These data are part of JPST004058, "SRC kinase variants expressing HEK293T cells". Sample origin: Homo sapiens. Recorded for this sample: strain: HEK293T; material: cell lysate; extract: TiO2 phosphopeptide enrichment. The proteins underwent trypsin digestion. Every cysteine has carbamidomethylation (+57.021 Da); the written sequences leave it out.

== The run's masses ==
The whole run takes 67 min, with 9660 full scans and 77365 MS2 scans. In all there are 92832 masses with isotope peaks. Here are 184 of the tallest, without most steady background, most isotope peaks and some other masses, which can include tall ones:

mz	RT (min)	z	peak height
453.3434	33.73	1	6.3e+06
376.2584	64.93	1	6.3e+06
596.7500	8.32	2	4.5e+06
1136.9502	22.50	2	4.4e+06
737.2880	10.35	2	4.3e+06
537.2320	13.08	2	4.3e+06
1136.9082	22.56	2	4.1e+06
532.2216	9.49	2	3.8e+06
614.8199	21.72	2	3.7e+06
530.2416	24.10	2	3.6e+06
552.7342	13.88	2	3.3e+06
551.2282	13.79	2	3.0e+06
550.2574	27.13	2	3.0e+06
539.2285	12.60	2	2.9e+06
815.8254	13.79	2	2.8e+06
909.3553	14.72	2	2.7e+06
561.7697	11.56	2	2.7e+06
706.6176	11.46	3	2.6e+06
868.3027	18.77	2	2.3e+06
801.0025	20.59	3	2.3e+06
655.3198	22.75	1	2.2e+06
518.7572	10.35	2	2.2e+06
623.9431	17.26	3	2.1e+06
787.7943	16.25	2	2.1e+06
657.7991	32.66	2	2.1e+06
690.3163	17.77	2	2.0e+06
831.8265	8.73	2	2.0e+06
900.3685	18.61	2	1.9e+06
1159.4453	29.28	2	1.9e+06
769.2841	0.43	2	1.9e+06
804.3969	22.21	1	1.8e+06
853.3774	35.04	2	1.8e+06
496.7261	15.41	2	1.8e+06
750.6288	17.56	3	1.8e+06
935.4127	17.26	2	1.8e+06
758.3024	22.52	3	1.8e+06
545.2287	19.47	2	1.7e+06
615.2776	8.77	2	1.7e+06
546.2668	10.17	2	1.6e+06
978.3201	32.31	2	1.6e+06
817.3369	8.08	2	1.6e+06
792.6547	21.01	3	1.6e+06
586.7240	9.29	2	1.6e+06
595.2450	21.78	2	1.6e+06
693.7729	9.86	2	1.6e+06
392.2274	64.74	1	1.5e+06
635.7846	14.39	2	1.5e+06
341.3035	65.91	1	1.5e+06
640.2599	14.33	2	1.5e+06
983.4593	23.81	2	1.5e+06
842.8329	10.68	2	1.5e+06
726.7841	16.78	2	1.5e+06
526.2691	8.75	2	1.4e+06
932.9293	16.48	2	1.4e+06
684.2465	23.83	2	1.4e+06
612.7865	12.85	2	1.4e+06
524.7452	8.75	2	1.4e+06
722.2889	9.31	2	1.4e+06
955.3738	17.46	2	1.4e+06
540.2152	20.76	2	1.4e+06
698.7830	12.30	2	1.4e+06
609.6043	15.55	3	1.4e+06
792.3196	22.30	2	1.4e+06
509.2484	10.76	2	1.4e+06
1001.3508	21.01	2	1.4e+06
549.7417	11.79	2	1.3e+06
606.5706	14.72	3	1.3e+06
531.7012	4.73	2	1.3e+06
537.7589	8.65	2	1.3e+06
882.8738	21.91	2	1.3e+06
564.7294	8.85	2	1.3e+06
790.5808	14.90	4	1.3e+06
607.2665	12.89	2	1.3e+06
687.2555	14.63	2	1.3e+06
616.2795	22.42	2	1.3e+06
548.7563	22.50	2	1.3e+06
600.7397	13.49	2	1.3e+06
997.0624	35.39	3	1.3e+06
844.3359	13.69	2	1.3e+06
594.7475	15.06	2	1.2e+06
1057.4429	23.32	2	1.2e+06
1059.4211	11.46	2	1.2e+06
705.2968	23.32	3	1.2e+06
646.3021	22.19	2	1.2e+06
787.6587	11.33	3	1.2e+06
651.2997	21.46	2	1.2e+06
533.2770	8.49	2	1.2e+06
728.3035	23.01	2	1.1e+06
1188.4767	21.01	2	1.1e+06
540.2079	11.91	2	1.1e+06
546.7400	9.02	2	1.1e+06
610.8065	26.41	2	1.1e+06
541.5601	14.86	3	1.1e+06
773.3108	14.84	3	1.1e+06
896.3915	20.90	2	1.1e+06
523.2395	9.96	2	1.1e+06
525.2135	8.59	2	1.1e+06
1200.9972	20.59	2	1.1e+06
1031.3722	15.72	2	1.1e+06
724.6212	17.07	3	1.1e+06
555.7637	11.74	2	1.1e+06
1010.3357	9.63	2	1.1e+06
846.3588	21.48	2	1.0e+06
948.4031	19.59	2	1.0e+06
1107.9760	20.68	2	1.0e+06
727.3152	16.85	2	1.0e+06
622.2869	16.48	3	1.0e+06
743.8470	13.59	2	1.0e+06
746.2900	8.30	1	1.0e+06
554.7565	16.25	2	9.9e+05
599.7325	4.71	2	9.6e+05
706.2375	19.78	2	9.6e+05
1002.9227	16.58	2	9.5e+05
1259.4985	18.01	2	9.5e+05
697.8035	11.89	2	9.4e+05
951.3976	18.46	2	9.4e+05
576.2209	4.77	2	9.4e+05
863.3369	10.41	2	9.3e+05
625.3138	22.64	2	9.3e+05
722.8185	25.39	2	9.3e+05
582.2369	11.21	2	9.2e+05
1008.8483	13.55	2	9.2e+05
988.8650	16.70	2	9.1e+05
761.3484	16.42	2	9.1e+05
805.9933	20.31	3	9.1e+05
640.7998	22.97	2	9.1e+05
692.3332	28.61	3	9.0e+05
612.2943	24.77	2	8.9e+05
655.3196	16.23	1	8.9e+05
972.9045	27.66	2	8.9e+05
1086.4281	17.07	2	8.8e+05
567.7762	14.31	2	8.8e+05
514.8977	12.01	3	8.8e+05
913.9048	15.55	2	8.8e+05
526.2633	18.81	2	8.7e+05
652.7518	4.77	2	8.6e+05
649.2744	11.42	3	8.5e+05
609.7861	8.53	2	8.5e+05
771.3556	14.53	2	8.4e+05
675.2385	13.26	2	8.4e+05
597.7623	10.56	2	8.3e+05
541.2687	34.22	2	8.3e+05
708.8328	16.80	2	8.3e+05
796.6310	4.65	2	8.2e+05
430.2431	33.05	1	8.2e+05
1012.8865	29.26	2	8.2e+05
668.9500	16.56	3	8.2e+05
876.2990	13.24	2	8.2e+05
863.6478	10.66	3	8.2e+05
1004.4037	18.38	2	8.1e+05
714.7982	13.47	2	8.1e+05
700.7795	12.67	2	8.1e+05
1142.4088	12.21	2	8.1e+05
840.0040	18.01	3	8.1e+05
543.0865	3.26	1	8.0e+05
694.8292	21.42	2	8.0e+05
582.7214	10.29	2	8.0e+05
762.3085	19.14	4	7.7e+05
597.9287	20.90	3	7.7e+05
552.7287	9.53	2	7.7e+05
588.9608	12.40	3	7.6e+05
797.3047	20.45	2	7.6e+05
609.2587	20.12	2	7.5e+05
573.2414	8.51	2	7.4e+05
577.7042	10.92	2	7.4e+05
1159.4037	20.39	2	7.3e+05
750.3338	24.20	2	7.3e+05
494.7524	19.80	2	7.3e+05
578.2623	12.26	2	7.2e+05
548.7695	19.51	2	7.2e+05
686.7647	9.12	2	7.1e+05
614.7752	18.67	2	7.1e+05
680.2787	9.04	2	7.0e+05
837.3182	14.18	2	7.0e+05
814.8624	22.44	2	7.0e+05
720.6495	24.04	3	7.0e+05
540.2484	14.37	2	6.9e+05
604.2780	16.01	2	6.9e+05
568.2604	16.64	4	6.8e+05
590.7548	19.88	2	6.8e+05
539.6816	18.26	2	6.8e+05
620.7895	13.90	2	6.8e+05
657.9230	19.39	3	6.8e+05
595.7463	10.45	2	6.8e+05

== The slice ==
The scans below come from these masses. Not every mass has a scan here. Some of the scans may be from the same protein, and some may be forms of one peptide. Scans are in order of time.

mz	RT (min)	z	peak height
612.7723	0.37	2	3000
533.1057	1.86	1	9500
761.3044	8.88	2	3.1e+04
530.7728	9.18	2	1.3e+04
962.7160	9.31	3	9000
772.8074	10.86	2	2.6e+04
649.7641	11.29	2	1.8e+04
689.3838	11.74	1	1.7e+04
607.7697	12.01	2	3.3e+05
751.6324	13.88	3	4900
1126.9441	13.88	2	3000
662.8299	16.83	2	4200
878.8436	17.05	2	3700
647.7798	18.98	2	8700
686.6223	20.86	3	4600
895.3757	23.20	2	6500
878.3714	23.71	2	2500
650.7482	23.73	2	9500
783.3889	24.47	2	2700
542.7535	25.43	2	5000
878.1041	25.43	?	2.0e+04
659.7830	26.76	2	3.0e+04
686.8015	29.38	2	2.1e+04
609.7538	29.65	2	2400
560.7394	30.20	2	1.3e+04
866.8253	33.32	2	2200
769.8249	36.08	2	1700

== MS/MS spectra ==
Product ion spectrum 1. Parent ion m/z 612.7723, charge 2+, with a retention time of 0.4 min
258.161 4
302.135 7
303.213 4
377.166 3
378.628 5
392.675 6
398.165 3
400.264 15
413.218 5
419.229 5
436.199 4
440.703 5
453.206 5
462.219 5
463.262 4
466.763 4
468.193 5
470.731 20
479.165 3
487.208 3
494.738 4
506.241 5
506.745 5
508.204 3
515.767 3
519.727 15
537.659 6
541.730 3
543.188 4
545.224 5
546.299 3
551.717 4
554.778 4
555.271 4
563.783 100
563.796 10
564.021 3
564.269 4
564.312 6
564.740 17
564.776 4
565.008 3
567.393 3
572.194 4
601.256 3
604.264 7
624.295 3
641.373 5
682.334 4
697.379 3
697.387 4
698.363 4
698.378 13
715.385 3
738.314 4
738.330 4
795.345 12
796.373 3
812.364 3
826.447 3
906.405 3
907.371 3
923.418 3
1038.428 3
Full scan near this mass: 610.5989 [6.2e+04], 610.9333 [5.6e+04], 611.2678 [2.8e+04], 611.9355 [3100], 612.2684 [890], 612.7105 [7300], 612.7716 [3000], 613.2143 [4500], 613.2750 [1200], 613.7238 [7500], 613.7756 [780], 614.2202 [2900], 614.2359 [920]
Candidates, best first:
* SVDQGGGGS[Phospho]PRK - very strong
Source protein: Ubiquitin carboxyl-terminal hydrolase 24 (USP24, Q9UPU5)
Ions assigned:
563.783  precursor-H3PO4++
470.731  y10-H3PO4++
400.264  y3
519.727  y10++
795.345  y8
302.135  b3
604.264  precursor-NH3++
413.218  y9-H3PO4++
453.206  y9-H2O++
738.330  y7
303.213  y2
487.208  b5
601.256  b7
923.418  y9
1038.428  y10
624.295  y5
697.379  y8-H3PO4

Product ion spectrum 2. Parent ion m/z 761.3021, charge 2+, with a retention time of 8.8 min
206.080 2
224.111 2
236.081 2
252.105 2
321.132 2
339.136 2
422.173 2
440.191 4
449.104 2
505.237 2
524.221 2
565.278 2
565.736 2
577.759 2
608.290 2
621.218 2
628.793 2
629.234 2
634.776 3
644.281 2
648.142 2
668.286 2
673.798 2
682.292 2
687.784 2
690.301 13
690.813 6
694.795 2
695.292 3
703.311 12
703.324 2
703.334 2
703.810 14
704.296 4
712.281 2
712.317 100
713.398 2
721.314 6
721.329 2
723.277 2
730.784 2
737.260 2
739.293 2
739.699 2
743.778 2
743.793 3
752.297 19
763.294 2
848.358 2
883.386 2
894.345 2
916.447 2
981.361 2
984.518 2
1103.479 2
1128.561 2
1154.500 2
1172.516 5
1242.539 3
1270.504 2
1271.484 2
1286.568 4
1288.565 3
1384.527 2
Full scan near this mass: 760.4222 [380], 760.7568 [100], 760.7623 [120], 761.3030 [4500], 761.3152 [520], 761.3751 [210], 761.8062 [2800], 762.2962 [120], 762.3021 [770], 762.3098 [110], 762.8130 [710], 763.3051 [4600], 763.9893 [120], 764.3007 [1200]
Candidates, best first:
* HNSTTSSTSS[Phospho]GGYR - very weak
* HNSTTSSTS[Phospho]SGGYR - very weak
* HNSTTSS[Phospho]TSSGGYR - very weak
* HNSTTSST[Phospho]SSGGYR - very weak
Source protein: Abl interactor 1 (ABI1, Q8IZP0)
Ions assigned (top candidate):
712.317  precursor-H3PO4++
752.297  precursor-H2O++
1172.516  y12-H3PO4
440.191  b4
1286.568  y13-H3PO4
981.361  y9
883.386  y9-H3PO4
252.105  b2
224.111  a2
422.173  b4-H2O
608.290  y6-H3PO4
321.132  b3-H2O
1384.527  y13
339.136  b3
894.345  y8
1270.504  y12

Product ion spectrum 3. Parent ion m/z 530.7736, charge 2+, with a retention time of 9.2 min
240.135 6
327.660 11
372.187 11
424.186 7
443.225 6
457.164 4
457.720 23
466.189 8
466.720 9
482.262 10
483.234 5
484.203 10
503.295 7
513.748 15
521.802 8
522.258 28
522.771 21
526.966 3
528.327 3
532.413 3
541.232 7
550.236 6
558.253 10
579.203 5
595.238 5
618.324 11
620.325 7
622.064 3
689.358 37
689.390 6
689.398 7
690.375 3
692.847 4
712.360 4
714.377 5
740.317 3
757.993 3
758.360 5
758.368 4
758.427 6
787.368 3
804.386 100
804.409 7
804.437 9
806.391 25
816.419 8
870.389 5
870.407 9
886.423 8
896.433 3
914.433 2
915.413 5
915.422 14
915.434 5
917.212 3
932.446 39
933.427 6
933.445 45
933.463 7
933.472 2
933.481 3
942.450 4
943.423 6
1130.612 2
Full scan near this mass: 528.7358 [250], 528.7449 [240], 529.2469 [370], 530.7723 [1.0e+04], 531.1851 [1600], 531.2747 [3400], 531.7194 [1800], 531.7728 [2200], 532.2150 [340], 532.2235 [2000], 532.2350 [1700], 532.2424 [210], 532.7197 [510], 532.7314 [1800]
Candidates, best first:
* KQDADSLQR - very strong
Source protein: Farnesyl pyrophosphate synthase (FDPS, P14324)
Ions assigned:
804.386  y7
933.445  y8 isotope
932.446  y8
689.358  y6
522.258  precursor-NH3++
457.720  y8-H2O++
618.324  y5
372.187  b3
558.253  b5
466.720  y8++
886.423  b8
541.232  b5-NH3
503.295  y4
443.225  b4
240.135  b2-NH3
915.413  y8-NH3
758.368  b7
787.368  y7-NH3
914.433  y8-H2O

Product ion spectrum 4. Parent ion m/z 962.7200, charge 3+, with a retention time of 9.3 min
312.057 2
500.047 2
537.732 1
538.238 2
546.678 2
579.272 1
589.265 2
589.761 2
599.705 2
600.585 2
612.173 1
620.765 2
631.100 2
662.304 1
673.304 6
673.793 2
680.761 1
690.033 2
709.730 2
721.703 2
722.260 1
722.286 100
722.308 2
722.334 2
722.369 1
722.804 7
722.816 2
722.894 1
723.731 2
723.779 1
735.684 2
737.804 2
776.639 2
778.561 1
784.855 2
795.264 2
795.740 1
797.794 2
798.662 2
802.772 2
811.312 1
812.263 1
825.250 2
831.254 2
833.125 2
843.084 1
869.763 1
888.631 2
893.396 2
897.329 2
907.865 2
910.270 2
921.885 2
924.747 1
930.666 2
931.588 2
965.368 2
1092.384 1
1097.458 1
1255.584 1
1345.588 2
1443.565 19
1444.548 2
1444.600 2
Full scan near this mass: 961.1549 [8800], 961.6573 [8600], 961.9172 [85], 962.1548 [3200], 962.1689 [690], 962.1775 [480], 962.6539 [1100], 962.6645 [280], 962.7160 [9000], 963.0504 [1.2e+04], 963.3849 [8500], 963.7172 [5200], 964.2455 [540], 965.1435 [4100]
Candidates, best first: no peptide assigned

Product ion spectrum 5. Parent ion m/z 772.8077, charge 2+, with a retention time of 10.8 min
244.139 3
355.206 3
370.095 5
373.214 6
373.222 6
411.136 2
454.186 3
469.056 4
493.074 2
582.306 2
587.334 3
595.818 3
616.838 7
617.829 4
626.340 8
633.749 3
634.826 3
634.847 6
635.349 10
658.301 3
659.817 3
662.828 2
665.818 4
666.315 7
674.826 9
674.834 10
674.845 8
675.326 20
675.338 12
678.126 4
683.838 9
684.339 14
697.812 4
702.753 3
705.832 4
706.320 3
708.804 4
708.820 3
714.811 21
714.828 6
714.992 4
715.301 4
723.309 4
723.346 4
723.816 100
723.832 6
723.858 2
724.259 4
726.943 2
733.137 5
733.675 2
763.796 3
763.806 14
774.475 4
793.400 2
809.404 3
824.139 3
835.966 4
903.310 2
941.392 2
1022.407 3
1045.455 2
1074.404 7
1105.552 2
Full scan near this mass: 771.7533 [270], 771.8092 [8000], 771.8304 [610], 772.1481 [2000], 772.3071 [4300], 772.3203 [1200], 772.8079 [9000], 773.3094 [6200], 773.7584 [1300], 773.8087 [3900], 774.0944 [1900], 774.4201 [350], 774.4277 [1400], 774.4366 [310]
Candidates, best first: no reliable match

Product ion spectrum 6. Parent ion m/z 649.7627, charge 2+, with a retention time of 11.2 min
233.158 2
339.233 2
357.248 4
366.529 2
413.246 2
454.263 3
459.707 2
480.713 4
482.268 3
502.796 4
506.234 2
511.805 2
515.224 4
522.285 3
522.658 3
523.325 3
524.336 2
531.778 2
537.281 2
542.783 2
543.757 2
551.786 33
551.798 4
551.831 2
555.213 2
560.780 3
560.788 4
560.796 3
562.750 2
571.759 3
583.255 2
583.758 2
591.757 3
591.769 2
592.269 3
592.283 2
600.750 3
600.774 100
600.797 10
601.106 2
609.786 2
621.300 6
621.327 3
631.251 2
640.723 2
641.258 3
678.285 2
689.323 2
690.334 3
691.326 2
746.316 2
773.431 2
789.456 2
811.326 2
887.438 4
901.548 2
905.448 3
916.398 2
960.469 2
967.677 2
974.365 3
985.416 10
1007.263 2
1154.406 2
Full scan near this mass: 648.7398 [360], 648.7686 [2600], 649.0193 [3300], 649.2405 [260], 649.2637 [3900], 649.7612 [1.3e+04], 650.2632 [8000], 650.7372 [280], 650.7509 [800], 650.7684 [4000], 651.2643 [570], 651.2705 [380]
Candidates, best first:
* S[Phospho]KSKS[Phospho]PS[Phospho]PLK - moderate
* SKS[Phospho]KS[Phospho]PS[Phospho]PLK - very weak
Source protein: Pre-mRNA cleavage complex 2 protein Pcf11 (PCF11, O94913), if the peptide is right
Ions assigned (top candidate):
600.774  precursor-H3PO4++
985.416  y8-H2O
621.300  y5
357.248  y3
690.334  y6-H3PO4
905.448  y8-H3PO4
641.258  precursor-NH3++
523.325  y5-H3PO4
506.234  y4-H2O
916.398  y7
413.246  b4-H3PO4

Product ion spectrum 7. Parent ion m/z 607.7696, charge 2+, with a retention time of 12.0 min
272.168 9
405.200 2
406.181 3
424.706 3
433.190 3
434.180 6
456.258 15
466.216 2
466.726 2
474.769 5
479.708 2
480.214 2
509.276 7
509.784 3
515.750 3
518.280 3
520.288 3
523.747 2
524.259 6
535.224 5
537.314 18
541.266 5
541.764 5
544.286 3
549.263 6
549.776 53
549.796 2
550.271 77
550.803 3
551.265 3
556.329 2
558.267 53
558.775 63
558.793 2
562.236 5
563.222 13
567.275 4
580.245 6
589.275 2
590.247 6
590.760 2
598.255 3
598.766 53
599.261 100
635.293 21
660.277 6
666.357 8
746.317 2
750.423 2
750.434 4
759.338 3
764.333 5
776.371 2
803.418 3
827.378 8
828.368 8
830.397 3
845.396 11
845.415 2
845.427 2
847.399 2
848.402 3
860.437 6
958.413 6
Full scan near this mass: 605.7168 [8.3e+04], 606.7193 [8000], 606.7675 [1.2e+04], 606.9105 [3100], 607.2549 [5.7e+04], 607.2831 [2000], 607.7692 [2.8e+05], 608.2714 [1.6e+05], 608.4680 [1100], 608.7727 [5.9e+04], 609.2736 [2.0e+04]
Candidates, best first:
* QQGHEPVS[Phospho]PR - very strong
Source protein: WW domain-containing adapter protein with coiled-coil (WAC, Q9BTA9)
Ions assigned:
599.261  precursor-NH3++
558.775  precursor-H3PO4++
598.766  precursor-H2O++
635.293  y5
537.314  y5-H3PO4
563.222  b5-NH3
845.396  b8-H3PO4
272.168  y2
666.357  y6-H3PO4
660.277  b6-NH3
860.437  y8-H3PO4
434.180  b4-NH3
580.245  b5
958.413  y8
535.224  y9-NH3++
764.333  y6
562.236  b5-H2O
433.190  b4-H2O
759.338  b7-NH3
803.418  y7-H3PO4
480.214  y8++ isotope
479.708  y8++
776.371  b7
746.317  y6-H2O

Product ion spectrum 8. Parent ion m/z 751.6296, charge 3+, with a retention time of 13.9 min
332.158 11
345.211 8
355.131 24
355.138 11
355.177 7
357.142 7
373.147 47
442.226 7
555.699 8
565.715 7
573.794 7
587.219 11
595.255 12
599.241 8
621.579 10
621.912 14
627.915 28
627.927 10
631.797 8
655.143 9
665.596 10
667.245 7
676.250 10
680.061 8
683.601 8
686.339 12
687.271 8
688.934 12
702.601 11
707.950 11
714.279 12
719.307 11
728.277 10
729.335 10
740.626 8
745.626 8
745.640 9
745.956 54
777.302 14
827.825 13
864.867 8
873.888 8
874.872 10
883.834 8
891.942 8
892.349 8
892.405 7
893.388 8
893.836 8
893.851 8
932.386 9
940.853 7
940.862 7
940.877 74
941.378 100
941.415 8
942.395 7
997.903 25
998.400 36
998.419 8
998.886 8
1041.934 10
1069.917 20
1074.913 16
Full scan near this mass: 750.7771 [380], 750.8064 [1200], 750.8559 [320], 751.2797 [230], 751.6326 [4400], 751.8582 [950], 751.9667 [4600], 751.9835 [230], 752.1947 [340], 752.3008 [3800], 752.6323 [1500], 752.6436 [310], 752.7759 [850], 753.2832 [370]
Candidates, best first:
* NGSNPETTTSGGCHS[Phospho]PEDTPK - strong
Source protein: Golgin subfamily A member 2 (GOLGA2, Q08379)
Ions assigned:
941.378  y17++ isotope
940.877  y17++
745.956  precursor-NH3+++
373.147  b4
998.400  y18++ isotope
997.903  y18++
1069.917  y20++
777.302  y14++
827.825  y15++
686.339  y6
355.138  b4-H2O
676.250  y12++
665.596  y18+++
345.211  y3
599.241  b6
883.834  y16-NH3++
745.626  precursor-H2O+++
892.349  y16++
667.245  y12-H2O++
892.405  y8-H3PO4
442.226  y4-H2O

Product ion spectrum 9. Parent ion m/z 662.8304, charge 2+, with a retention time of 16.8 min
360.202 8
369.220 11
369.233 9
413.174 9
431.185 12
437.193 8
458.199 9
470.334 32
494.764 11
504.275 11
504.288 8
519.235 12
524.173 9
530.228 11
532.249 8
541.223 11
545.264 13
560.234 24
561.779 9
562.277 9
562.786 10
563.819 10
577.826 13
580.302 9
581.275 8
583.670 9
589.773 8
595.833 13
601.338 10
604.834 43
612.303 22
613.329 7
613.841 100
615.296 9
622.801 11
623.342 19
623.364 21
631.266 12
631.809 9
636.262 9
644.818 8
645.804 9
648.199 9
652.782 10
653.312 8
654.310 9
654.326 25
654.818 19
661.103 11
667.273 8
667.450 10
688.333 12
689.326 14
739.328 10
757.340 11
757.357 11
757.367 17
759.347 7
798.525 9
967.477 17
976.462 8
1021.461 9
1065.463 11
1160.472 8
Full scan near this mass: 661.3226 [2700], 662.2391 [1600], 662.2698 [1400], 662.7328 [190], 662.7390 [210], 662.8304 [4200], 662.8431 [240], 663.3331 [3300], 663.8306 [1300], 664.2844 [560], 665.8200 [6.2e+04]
Candidates, best first:
* TTNNEKS[Phospho]PIIK - very strong
Source protein: WD repeat and HMG-box DNA-binding protein 1 (WDHD1, O75717)
Ions assigned:
613.841  precursor-H3PO4++
470.334  y4
560.234  b5
612.303  y10++
967.477  b9-H3PO4
688.333  b6
431.185  b4
757.340  b7-H3PO4
1065.463  b9
667.450  y6-H3PO4
654.310  precursor-NH3++
562.277  y9++ isotope
413.174  b4-H2O
561.779  y9++
589.773  b10++

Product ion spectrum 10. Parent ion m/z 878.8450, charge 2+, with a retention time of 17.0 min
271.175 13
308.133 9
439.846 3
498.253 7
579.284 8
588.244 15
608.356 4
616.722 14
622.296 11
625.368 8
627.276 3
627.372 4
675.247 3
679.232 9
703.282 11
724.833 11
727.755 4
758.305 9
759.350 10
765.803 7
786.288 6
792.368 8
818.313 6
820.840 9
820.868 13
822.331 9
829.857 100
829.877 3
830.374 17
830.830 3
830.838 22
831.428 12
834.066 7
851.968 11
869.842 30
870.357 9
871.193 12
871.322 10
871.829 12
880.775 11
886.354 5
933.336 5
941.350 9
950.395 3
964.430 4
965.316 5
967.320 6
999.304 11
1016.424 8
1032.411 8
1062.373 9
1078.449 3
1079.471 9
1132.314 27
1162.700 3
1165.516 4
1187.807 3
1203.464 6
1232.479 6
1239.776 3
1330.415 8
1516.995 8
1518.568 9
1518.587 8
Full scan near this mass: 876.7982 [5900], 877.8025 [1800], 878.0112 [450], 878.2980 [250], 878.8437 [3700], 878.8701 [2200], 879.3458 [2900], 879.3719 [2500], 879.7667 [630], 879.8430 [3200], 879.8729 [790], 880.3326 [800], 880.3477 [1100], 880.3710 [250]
Candidates, best first:
* THS[Phospho]LCNGDS[Phospho]PGPVQK - moderate
* T[Phospho]HSLCNGDS[Phospho]PGPVQK - very weak
Source protein: Kazrin (KAZN, Q674X7)
Ions assigned (top candidate):
829.857  precursor-H3PO4++
869.842  precursor-H2O++
1132.314  b9
1518.568  y13
679.232  b5
308.133  b3-H3PO4
625.368  y6
792.368  y7
965.316  b8
964.430  y9
1078.449  y10

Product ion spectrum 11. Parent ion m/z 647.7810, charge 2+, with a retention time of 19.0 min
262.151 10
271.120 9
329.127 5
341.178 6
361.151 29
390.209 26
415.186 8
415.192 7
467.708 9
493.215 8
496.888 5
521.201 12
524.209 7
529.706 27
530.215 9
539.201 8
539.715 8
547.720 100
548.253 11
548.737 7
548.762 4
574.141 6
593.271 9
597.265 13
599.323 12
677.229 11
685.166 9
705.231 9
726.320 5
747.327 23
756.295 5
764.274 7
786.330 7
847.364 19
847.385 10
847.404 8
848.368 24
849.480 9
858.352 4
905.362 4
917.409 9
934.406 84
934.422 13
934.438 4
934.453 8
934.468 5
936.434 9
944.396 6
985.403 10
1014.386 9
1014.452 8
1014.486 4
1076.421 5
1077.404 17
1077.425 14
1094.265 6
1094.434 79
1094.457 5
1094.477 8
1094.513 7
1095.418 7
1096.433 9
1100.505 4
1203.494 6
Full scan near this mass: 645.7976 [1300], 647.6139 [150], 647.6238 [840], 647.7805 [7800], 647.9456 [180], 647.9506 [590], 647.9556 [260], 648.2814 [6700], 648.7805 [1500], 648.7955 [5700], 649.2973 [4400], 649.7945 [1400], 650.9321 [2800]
Candidates, best first:
* TVCSTY[Phospho]LQSR - very strong
Source protein: Homeodomain-interacting protein kinase 3 (HIPK3, Q9H422)
Ions assigned:
547.720  y8++
934.406  y7
1094.434  y8
361.151  b3
390.209  y3
847.364  y6
1077.404  y8-NH3
597.265  y9++
262.151  y2
467.708  y7++
539.201  y8-NH3++
415.186  y6-H2O++
1076.421  y8-H2O
905.362  b7

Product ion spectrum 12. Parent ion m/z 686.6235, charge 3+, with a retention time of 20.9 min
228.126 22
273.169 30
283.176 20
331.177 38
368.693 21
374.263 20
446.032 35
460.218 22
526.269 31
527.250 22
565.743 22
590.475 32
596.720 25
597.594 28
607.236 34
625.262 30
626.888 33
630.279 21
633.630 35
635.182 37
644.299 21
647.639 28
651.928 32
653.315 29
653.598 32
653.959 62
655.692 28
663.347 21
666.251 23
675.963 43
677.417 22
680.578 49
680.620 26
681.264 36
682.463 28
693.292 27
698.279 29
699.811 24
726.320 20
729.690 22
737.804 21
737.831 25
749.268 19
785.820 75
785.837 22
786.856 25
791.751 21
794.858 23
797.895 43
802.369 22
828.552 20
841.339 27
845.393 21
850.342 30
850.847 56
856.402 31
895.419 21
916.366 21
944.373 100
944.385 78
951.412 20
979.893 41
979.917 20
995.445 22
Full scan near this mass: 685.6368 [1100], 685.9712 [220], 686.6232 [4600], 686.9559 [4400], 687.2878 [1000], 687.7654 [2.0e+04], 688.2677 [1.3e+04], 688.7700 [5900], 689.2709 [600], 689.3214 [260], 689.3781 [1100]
Candidates, best first:
* VAGMEPDRENSS[Phospho]TDDNLK - weak
* VAGMEPDRENS[Phospho]STDDNLK - very weak
* VAGMEPDRENSST[Phospho]DDNLK - very weak
Source protein: Zinc finger homeobox protein 4 (ZFHX4, Q86UP3)
Ions assigned (top candidate):
944.373  y16++
785.820  y13++
653.959  precursor-H3PO4+++
850.847  b16-H3PO4++
979.893  y17++
653.598  y17+++
856.402  b8
850.342  y14++
841.339  y14-H2O++
680.620  precursor-H2O+++

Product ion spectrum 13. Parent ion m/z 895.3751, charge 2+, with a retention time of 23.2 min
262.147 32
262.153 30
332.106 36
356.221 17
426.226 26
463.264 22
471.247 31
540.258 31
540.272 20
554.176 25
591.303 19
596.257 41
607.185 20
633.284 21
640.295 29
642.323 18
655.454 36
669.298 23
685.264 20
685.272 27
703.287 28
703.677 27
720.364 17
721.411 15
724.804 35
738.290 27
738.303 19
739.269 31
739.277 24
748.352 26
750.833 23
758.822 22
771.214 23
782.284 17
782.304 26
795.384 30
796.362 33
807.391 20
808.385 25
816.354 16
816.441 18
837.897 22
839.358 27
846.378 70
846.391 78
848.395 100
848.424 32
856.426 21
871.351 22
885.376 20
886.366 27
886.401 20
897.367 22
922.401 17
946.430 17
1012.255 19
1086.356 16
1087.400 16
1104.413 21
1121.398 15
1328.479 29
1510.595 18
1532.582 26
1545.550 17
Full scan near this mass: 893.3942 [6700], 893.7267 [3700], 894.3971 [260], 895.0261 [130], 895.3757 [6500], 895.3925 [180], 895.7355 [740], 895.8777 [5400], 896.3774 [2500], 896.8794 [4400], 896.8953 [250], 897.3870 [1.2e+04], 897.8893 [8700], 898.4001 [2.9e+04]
Candidates, best first:
* LLEDSEES[Phospho]SEETVSR - moderate
* LLEDS[Phospho]EESSEETVSR - very weak
Source protein: Pre-mRNA-splicing factor ATP-dependent RNA helicase DHX16 (DHX16, O60231)
Ions assigned (top candidate):
846.378  precursor-H3PO4++
471.247  b4
262.153  y2
1328.479  b11
886.366  precursor-H2O++
669.298  b6-H2O
540.272  b5-H2O
885.376  b8-H3PO4
807.391  y7
591.303  y5
1510.595  b13-H2O
720.364  y6
782.284  y13++
356.221  b3
1545.550  y13-H2O
816.354  b7

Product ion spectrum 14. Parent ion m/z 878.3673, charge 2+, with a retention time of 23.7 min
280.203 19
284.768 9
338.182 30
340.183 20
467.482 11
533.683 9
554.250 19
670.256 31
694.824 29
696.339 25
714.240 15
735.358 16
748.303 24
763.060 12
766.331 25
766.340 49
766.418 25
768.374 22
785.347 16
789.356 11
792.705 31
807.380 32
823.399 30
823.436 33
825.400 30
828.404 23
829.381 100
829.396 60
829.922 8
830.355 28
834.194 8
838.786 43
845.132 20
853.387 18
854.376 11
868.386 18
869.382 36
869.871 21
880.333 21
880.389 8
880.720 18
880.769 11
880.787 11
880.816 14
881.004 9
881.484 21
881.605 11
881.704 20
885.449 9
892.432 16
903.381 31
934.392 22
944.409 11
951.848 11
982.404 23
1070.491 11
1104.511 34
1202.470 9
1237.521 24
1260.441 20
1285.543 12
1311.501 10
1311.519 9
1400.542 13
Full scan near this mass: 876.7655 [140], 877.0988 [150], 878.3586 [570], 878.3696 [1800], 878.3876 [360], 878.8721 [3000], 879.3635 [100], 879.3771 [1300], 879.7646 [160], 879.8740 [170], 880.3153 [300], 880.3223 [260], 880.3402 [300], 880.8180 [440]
Candidates, best first:
* HTSGNNLVS[Phospho]PDTDYR - strong
Source protein: Serine-rich coiled-coil domain-containing protein 2 (CCSER2, Q9H7U1)
Ions assigned:
829.381  precursor-H3PO4++
766.340  y6
1104.511  b11-H3PO4
823.399  b8
338.182  y2
869.871  precursor-NH3++
554.250  y4
892.432  b9-H3PO4
1400.542  b13-H2O
1202.470  b11

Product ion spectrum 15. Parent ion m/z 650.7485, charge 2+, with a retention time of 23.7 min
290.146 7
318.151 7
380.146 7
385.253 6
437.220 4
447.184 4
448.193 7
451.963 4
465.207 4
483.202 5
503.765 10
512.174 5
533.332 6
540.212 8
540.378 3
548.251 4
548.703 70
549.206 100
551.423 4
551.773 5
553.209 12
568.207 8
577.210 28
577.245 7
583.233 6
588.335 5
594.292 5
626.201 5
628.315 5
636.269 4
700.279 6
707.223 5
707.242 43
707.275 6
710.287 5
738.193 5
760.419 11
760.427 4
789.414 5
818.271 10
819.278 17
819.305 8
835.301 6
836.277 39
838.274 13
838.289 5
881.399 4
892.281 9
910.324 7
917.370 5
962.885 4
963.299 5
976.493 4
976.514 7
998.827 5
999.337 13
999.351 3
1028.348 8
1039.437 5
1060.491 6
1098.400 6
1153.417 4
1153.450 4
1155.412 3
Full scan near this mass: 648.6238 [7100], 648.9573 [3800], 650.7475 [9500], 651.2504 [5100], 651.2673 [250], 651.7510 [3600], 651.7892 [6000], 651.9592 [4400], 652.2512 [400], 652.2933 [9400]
Candidates, best first:
* FGPYESY[Phospho]DSR - very strong
Source protein: DBIRD complex subunit ZNF326 (ZNF326, Q5BKZ1)
Ions assigned:
548.703  y8++
707.242  y5
836.277  y6
577.210  y9++
818.271  y6-H2O
568.207  y9-H2O++
380.146  int(YES)
437.220  a4
465.207  b4
1153.417  y9
447.184  int(GPYE)
999.351  y7

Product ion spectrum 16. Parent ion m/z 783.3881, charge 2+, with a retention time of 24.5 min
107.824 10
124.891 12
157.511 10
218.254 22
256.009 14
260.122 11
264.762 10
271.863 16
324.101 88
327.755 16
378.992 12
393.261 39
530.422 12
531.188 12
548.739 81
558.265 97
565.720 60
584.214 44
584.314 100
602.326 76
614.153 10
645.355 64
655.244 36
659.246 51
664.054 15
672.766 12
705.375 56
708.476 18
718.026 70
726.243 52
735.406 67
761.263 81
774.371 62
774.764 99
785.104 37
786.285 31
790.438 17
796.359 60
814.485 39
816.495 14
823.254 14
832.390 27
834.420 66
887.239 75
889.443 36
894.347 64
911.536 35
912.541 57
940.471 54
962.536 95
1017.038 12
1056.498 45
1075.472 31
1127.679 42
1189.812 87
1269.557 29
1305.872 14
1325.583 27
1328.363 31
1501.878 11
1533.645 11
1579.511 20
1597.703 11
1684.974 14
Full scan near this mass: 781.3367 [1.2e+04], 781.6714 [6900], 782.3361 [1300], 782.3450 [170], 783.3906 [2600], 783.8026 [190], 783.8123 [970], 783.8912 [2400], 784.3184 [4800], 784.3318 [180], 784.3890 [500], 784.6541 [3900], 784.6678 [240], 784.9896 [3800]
Candidates, best first:
* SASNKS[Phospho]PLVLEANR - weak
* S[Phospho]ASNKSPLVLEANR - very weak
* SAS[Phospho]NKSPLVLEANR - very weak
Source protein: Ubiquitin carboxyl-terminal hydrolase BAP1 (BAP1, Q92560), if the peptide is right
Ions assigned (top candidate):
584.314  y5-H2O
602.326  y5
774.371  precursor-H2O++
814.485  y7
655.244  b6
911.536  y8

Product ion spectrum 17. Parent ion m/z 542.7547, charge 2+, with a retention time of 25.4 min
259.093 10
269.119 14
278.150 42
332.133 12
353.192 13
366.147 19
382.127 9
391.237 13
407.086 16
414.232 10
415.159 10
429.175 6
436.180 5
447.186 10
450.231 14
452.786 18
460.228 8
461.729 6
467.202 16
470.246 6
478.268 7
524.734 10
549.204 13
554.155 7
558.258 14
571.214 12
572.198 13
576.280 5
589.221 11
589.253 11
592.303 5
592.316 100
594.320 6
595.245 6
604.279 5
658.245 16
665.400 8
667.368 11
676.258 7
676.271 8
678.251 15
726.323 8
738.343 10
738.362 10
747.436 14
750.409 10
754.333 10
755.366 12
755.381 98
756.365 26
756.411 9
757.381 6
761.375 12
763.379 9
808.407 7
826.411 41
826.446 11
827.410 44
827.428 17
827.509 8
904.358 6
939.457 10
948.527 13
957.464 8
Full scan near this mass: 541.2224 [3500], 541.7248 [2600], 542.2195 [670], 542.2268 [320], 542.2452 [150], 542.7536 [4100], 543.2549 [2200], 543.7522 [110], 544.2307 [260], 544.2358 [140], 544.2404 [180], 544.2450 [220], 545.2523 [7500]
Candidates, best first:
* EEAYNSLMK - very strong
Source protein: Leucine-rich PPR motif-containing protein, mitochondrial (LRPPRC, P42704)
Ions assigned:
592.316  y5
755.381  y6
278.150  y2
826.411  y7
391.237  y3
589.221  b5-H2O
259.093  b2
738.343  y6-NH3
478.268  y4
808.407  y7-H2O
676.258  b6-H2O
436.180  int(AYNS)

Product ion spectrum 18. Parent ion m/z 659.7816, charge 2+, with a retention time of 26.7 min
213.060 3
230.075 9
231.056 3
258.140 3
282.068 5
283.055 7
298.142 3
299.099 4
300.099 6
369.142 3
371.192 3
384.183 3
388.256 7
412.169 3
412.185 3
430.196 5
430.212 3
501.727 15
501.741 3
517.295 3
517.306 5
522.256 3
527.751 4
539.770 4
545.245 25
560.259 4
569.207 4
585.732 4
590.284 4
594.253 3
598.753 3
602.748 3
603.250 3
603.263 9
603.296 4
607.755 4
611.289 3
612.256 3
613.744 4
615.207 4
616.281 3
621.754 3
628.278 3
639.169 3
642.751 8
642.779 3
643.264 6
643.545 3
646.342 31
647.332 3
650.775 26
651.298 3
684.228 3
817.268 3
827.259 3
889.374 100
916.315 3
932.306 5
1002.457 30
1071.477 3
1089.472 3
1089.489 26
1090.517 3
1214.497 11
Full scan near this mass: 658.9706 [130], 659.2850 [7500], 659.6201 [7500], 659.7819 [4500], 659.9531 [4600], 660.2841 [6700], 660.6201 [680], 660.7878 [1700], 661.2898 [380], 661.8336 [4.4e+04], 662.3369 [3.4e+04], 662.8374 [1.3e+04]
Candidates, best first:
* NDSIY[Phospho]EELQK - very strong
Source protein: Bis(5'-adenosyl)-triphosphatase (FHIT, P49789)
Ions assigned:
889.374  y6
646.342  y5
1002.457  y7
650.775  precursor-H2O++
1089.489  y8
545.245  y8++
501.727  y7++
230.075  b2
388.256  y3
430.196  b4
299.099  b3-H2O
615.207  int(IY[Phospho]EE)
371.192  int(ELQ)
412.185  b4-H2O
1071.477  y8-H2O
258.140  y2-NH3
594.253  y9-NH3++
517.295  y4

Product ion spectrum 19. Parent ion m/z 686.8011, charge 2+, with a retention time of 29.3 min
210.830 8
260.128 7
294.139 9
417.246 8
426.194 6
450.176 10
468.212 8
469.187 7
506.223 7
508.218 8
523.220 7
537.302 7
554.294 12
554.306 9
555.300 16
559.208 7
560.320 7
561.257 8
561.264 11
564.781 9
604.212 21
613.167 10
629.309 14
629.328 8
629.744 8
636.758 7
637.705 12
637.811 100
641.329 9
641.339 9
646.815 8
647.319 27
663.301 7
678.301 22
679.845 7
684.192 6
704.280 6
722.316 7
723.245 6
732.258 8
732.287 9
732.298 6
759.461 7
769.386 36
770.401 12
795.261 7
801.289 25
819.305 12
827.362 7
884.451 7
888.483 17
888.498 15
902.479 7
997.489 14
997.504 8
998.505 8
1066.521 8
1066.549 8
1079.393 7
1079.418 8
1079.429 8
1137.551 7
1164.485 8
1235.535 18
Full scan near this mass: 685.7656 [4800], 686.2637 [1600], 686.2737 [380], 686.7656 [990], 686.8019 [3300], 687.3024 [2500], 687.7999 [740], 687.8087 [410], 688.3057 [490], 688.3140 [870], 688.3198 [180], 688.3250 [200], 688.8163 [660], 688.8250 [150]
Candidates, best first:
* HAS[Phospho]LDGASPYFK - very strong
Source protein: Voltage-dependent calcium channel beta subunit-associated regulatory protein (CBARP, Q8N350)
Ions assigned:
637.811  precursor-H3PO4++
769.386  y7
801.289  b8-H2O
604.212  b5
1235.535  y11
554.294  y4
819.305  b8
641.329  y5
732.258  b7
1066.521  y10-H3PO4
1164.485  y10
998.505  y9 isotope
1079.418  b10
997.504  y9
1137.551  y11-H3PO4
704.280  a7

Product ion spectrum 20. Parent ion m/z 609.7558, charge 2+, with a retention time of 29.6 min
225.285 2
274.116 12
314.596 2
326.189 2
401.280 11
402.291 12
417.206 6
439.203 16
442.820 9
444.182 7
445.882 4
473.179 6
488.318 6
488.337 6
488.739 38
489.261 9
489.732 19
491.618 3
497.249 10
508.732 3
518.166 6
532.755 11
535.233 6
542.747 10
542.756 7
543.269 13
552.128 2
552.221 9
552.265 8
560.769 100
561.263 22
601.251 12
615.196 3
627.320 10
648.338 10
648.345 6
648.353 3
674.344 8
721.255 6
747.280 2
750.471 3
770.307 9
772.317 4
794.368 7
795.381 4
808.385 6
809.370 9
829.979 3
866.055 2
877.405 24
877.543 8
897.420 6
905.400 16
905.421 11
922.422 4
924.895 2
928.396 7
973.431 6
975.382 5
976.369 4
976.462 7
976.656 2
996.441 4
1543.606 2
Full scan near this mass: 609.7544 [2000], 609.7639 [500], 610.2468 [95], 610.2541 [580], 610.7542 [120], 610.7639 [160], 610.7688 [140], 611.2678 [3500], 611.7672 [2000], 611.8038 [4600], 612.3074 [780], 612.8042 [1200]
Candidates, best first:
* GSVS[Phospho]CCSLLR - very strong
Source protein: PAS domain-containing serine/threonine-protein kinase (PASK, Q96RG2)
Ions assigned:
560.769  precursor-H3PO4++
488.739  y8-H3PO4++
877.405  y7-H3PO4
439.203  y7-H3PO4++
473.179  b5-H3PO4
488.318  y4
808.385  y6
975.382  y7
648.353  y5

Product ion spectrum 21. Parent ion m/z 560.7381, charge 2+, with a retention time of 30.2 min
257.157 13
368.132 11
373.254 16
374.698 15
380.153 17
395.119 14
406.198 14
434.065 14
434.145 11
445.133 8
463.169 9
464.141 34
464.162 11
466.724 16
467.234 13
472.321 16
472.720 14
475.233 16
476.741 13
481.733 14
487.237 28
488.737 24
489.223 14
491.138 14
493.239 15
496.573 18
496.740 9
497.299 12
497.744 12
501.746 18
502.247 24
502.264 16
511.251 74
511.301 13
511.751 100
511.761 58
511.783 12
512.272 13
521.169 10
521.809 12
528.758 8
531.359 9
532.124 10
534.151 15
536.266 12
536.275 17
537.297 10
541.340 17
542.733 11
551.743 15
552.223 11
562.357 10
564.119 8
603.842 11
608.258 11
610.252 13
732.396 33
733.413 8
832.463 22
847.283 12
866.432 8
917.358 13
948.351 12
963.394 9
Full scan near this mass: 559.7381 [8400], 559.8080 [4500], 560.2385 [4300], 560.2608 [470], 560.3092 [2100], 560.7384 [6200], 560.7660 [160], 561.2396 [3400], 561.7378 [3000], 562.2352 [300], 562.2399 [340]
Candidates, best first:
* AGGEEDAGCVR - weak
Source protein: Voltage-dependent L-type calcium channel subunit alpha-1C (CACNA1C, Q13936), if the peptide is right
Ions assigned:
551.743  precursor-H2O++
257.157  y2-NH3
847.283  b9
552.223  precursor-NH3++

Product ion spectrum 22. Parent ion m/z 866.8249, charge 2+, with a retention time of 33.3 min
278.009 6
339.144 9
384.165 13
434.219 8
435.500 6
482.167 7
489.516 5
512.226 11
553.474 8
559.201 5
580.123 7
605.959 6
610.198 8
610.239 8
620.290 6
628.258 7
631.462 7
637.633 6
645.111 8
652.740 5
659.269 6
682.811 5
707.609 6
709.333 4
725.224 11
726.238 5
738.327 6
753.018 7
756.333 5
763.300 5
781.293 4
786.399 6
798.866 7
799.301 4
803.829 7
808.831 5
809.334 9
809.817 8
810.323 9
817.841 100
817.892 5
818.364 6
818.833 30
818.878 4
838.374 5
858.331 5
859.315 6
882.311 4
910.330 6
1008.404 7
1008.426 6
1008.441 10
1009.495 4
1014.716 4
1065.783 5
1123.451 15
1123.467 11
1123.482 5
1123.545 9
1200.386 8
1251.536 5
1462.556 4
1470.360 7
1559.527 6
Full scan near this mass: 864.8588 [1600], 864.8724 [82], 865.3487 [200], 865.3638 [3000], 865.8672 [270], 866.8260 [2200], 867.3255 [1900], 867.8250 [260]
Candidates, best first:
* GS[Phospho]WAQDGDESWMQR - strong
Source protein: Lysine-specific demethylase 2A (KDM2A, Q9Y2K7)
Ions assigned:
817.841  precursor-H3PO4++
1123.451  y9
384.165  b4-H3PO4
512.226  b5-H3PO4
725.224  b6
434.219  y3
610.198  b5
818.364  y6-H2O
620.290  y4
1008.426  y8
799.301  b8-H3PO4

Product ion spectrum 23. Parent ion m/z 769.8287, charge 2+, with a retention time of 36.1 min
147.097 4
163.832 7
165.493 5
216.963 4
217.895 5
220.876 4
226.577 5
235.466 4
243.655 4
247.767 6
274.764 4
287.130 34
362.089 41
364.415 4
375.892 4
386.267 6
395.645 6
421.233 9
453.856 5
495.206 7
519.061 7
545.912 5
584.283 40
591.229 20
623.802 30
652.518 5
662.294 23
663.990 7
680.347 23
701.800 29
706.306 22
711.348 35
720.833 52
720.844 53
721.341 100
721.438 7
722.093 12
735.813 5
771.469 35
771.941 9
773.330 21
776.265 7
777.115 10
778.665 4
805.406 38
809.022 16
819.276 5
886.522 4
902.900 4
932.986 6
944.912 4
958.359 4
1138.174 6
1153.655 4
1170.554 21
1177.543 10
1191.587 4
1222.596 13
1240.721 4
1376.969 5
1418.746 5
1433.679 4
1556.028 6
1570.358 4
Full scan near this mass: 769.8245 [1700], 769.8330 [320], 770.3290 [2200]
Candidates, best first: unidentified

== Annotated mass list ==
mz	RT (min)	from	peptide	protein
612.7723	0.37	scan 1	SVDQGGGGS[Phospho]PRK	USP24
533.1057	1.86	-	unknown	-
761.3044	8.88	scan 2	HNSTTSSTSS[Phospho]GGYR (site uncertain)	ABI1
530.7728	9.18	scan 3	KQDADSLQR	FDPS
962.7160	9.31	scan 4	unknown	-
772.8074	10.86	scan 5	unknown	-
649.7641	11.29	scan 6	S[Phospho]KSKS[Phospho]PS[Phospho]PLK (uncertain)	PCF11, if the peptide is right
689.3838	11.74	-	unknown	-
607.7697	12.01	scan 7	QQGHEPVS[Phospho]PR	WAC
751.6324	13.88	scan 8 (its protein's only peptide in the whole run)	NGSNPETTTSGGCHS[Phospho]PEDTPK	GOLGA2 (rests on one peptide)
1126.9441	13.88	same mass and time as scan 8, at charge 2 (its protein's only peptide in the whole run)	NGSNPETTTSGGCHS[Phospho]PEDTPK	GOLGA2 (rests on one peptide)
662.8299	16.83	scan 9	TTNNEKS[Phospho]PIIK	WDHD1
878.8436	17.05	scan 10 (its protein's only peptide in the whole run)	THS[Phospho]LCNGDS[Phospho]PGPVQK (site uncertain)	KAZN (rests on one peptide)
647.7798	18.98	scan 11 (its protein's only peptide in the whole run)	TVCSTY[Phospho]LQSR	HIPK3 (rests on one peptide)
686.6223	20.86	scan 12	VAGMEPDRENSS[Phospho]TDDNLK (site uncertain)	ZFHX4
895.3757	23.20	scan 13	LLEDSEES[Phospho]SEETVSR (site uncertain)	DHX16
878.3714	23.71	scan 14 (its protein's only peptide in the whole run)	HTSGNNLVS[Phospho]PDTDYR	CCSER2 (rests on one peptide)
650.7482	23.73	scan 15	FGPYESY[Phospho]DSR	ZNF326
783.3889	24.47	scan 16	SASNKS[Phospho]PLVLEANR (only a guess)	BAP1, if the peptide is right
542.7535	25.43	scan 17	EEAYNSLMK	LRPPRC
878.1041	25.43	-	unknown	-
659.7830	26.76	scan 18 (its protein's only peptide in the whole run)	NDSIY[Phospho]EELQK	FHIT (rests on one peptide)
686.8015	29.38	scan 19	HAS[Phospho]LDGASPYFK	CBARP
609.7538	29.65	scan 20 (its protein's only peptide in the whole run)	GSVS[Phospho]CCSLLR	PASK (rests on one peptide)
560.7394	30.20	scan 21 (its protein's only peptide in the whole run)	AGGEEDAGCVR (only a guess)	CACNA1C, if the peptide is right (rests on one peptide)
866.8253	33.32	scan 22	GS[Phospho]WAQDGDESWMQR	KDM2A
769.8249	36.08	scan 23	unknown	-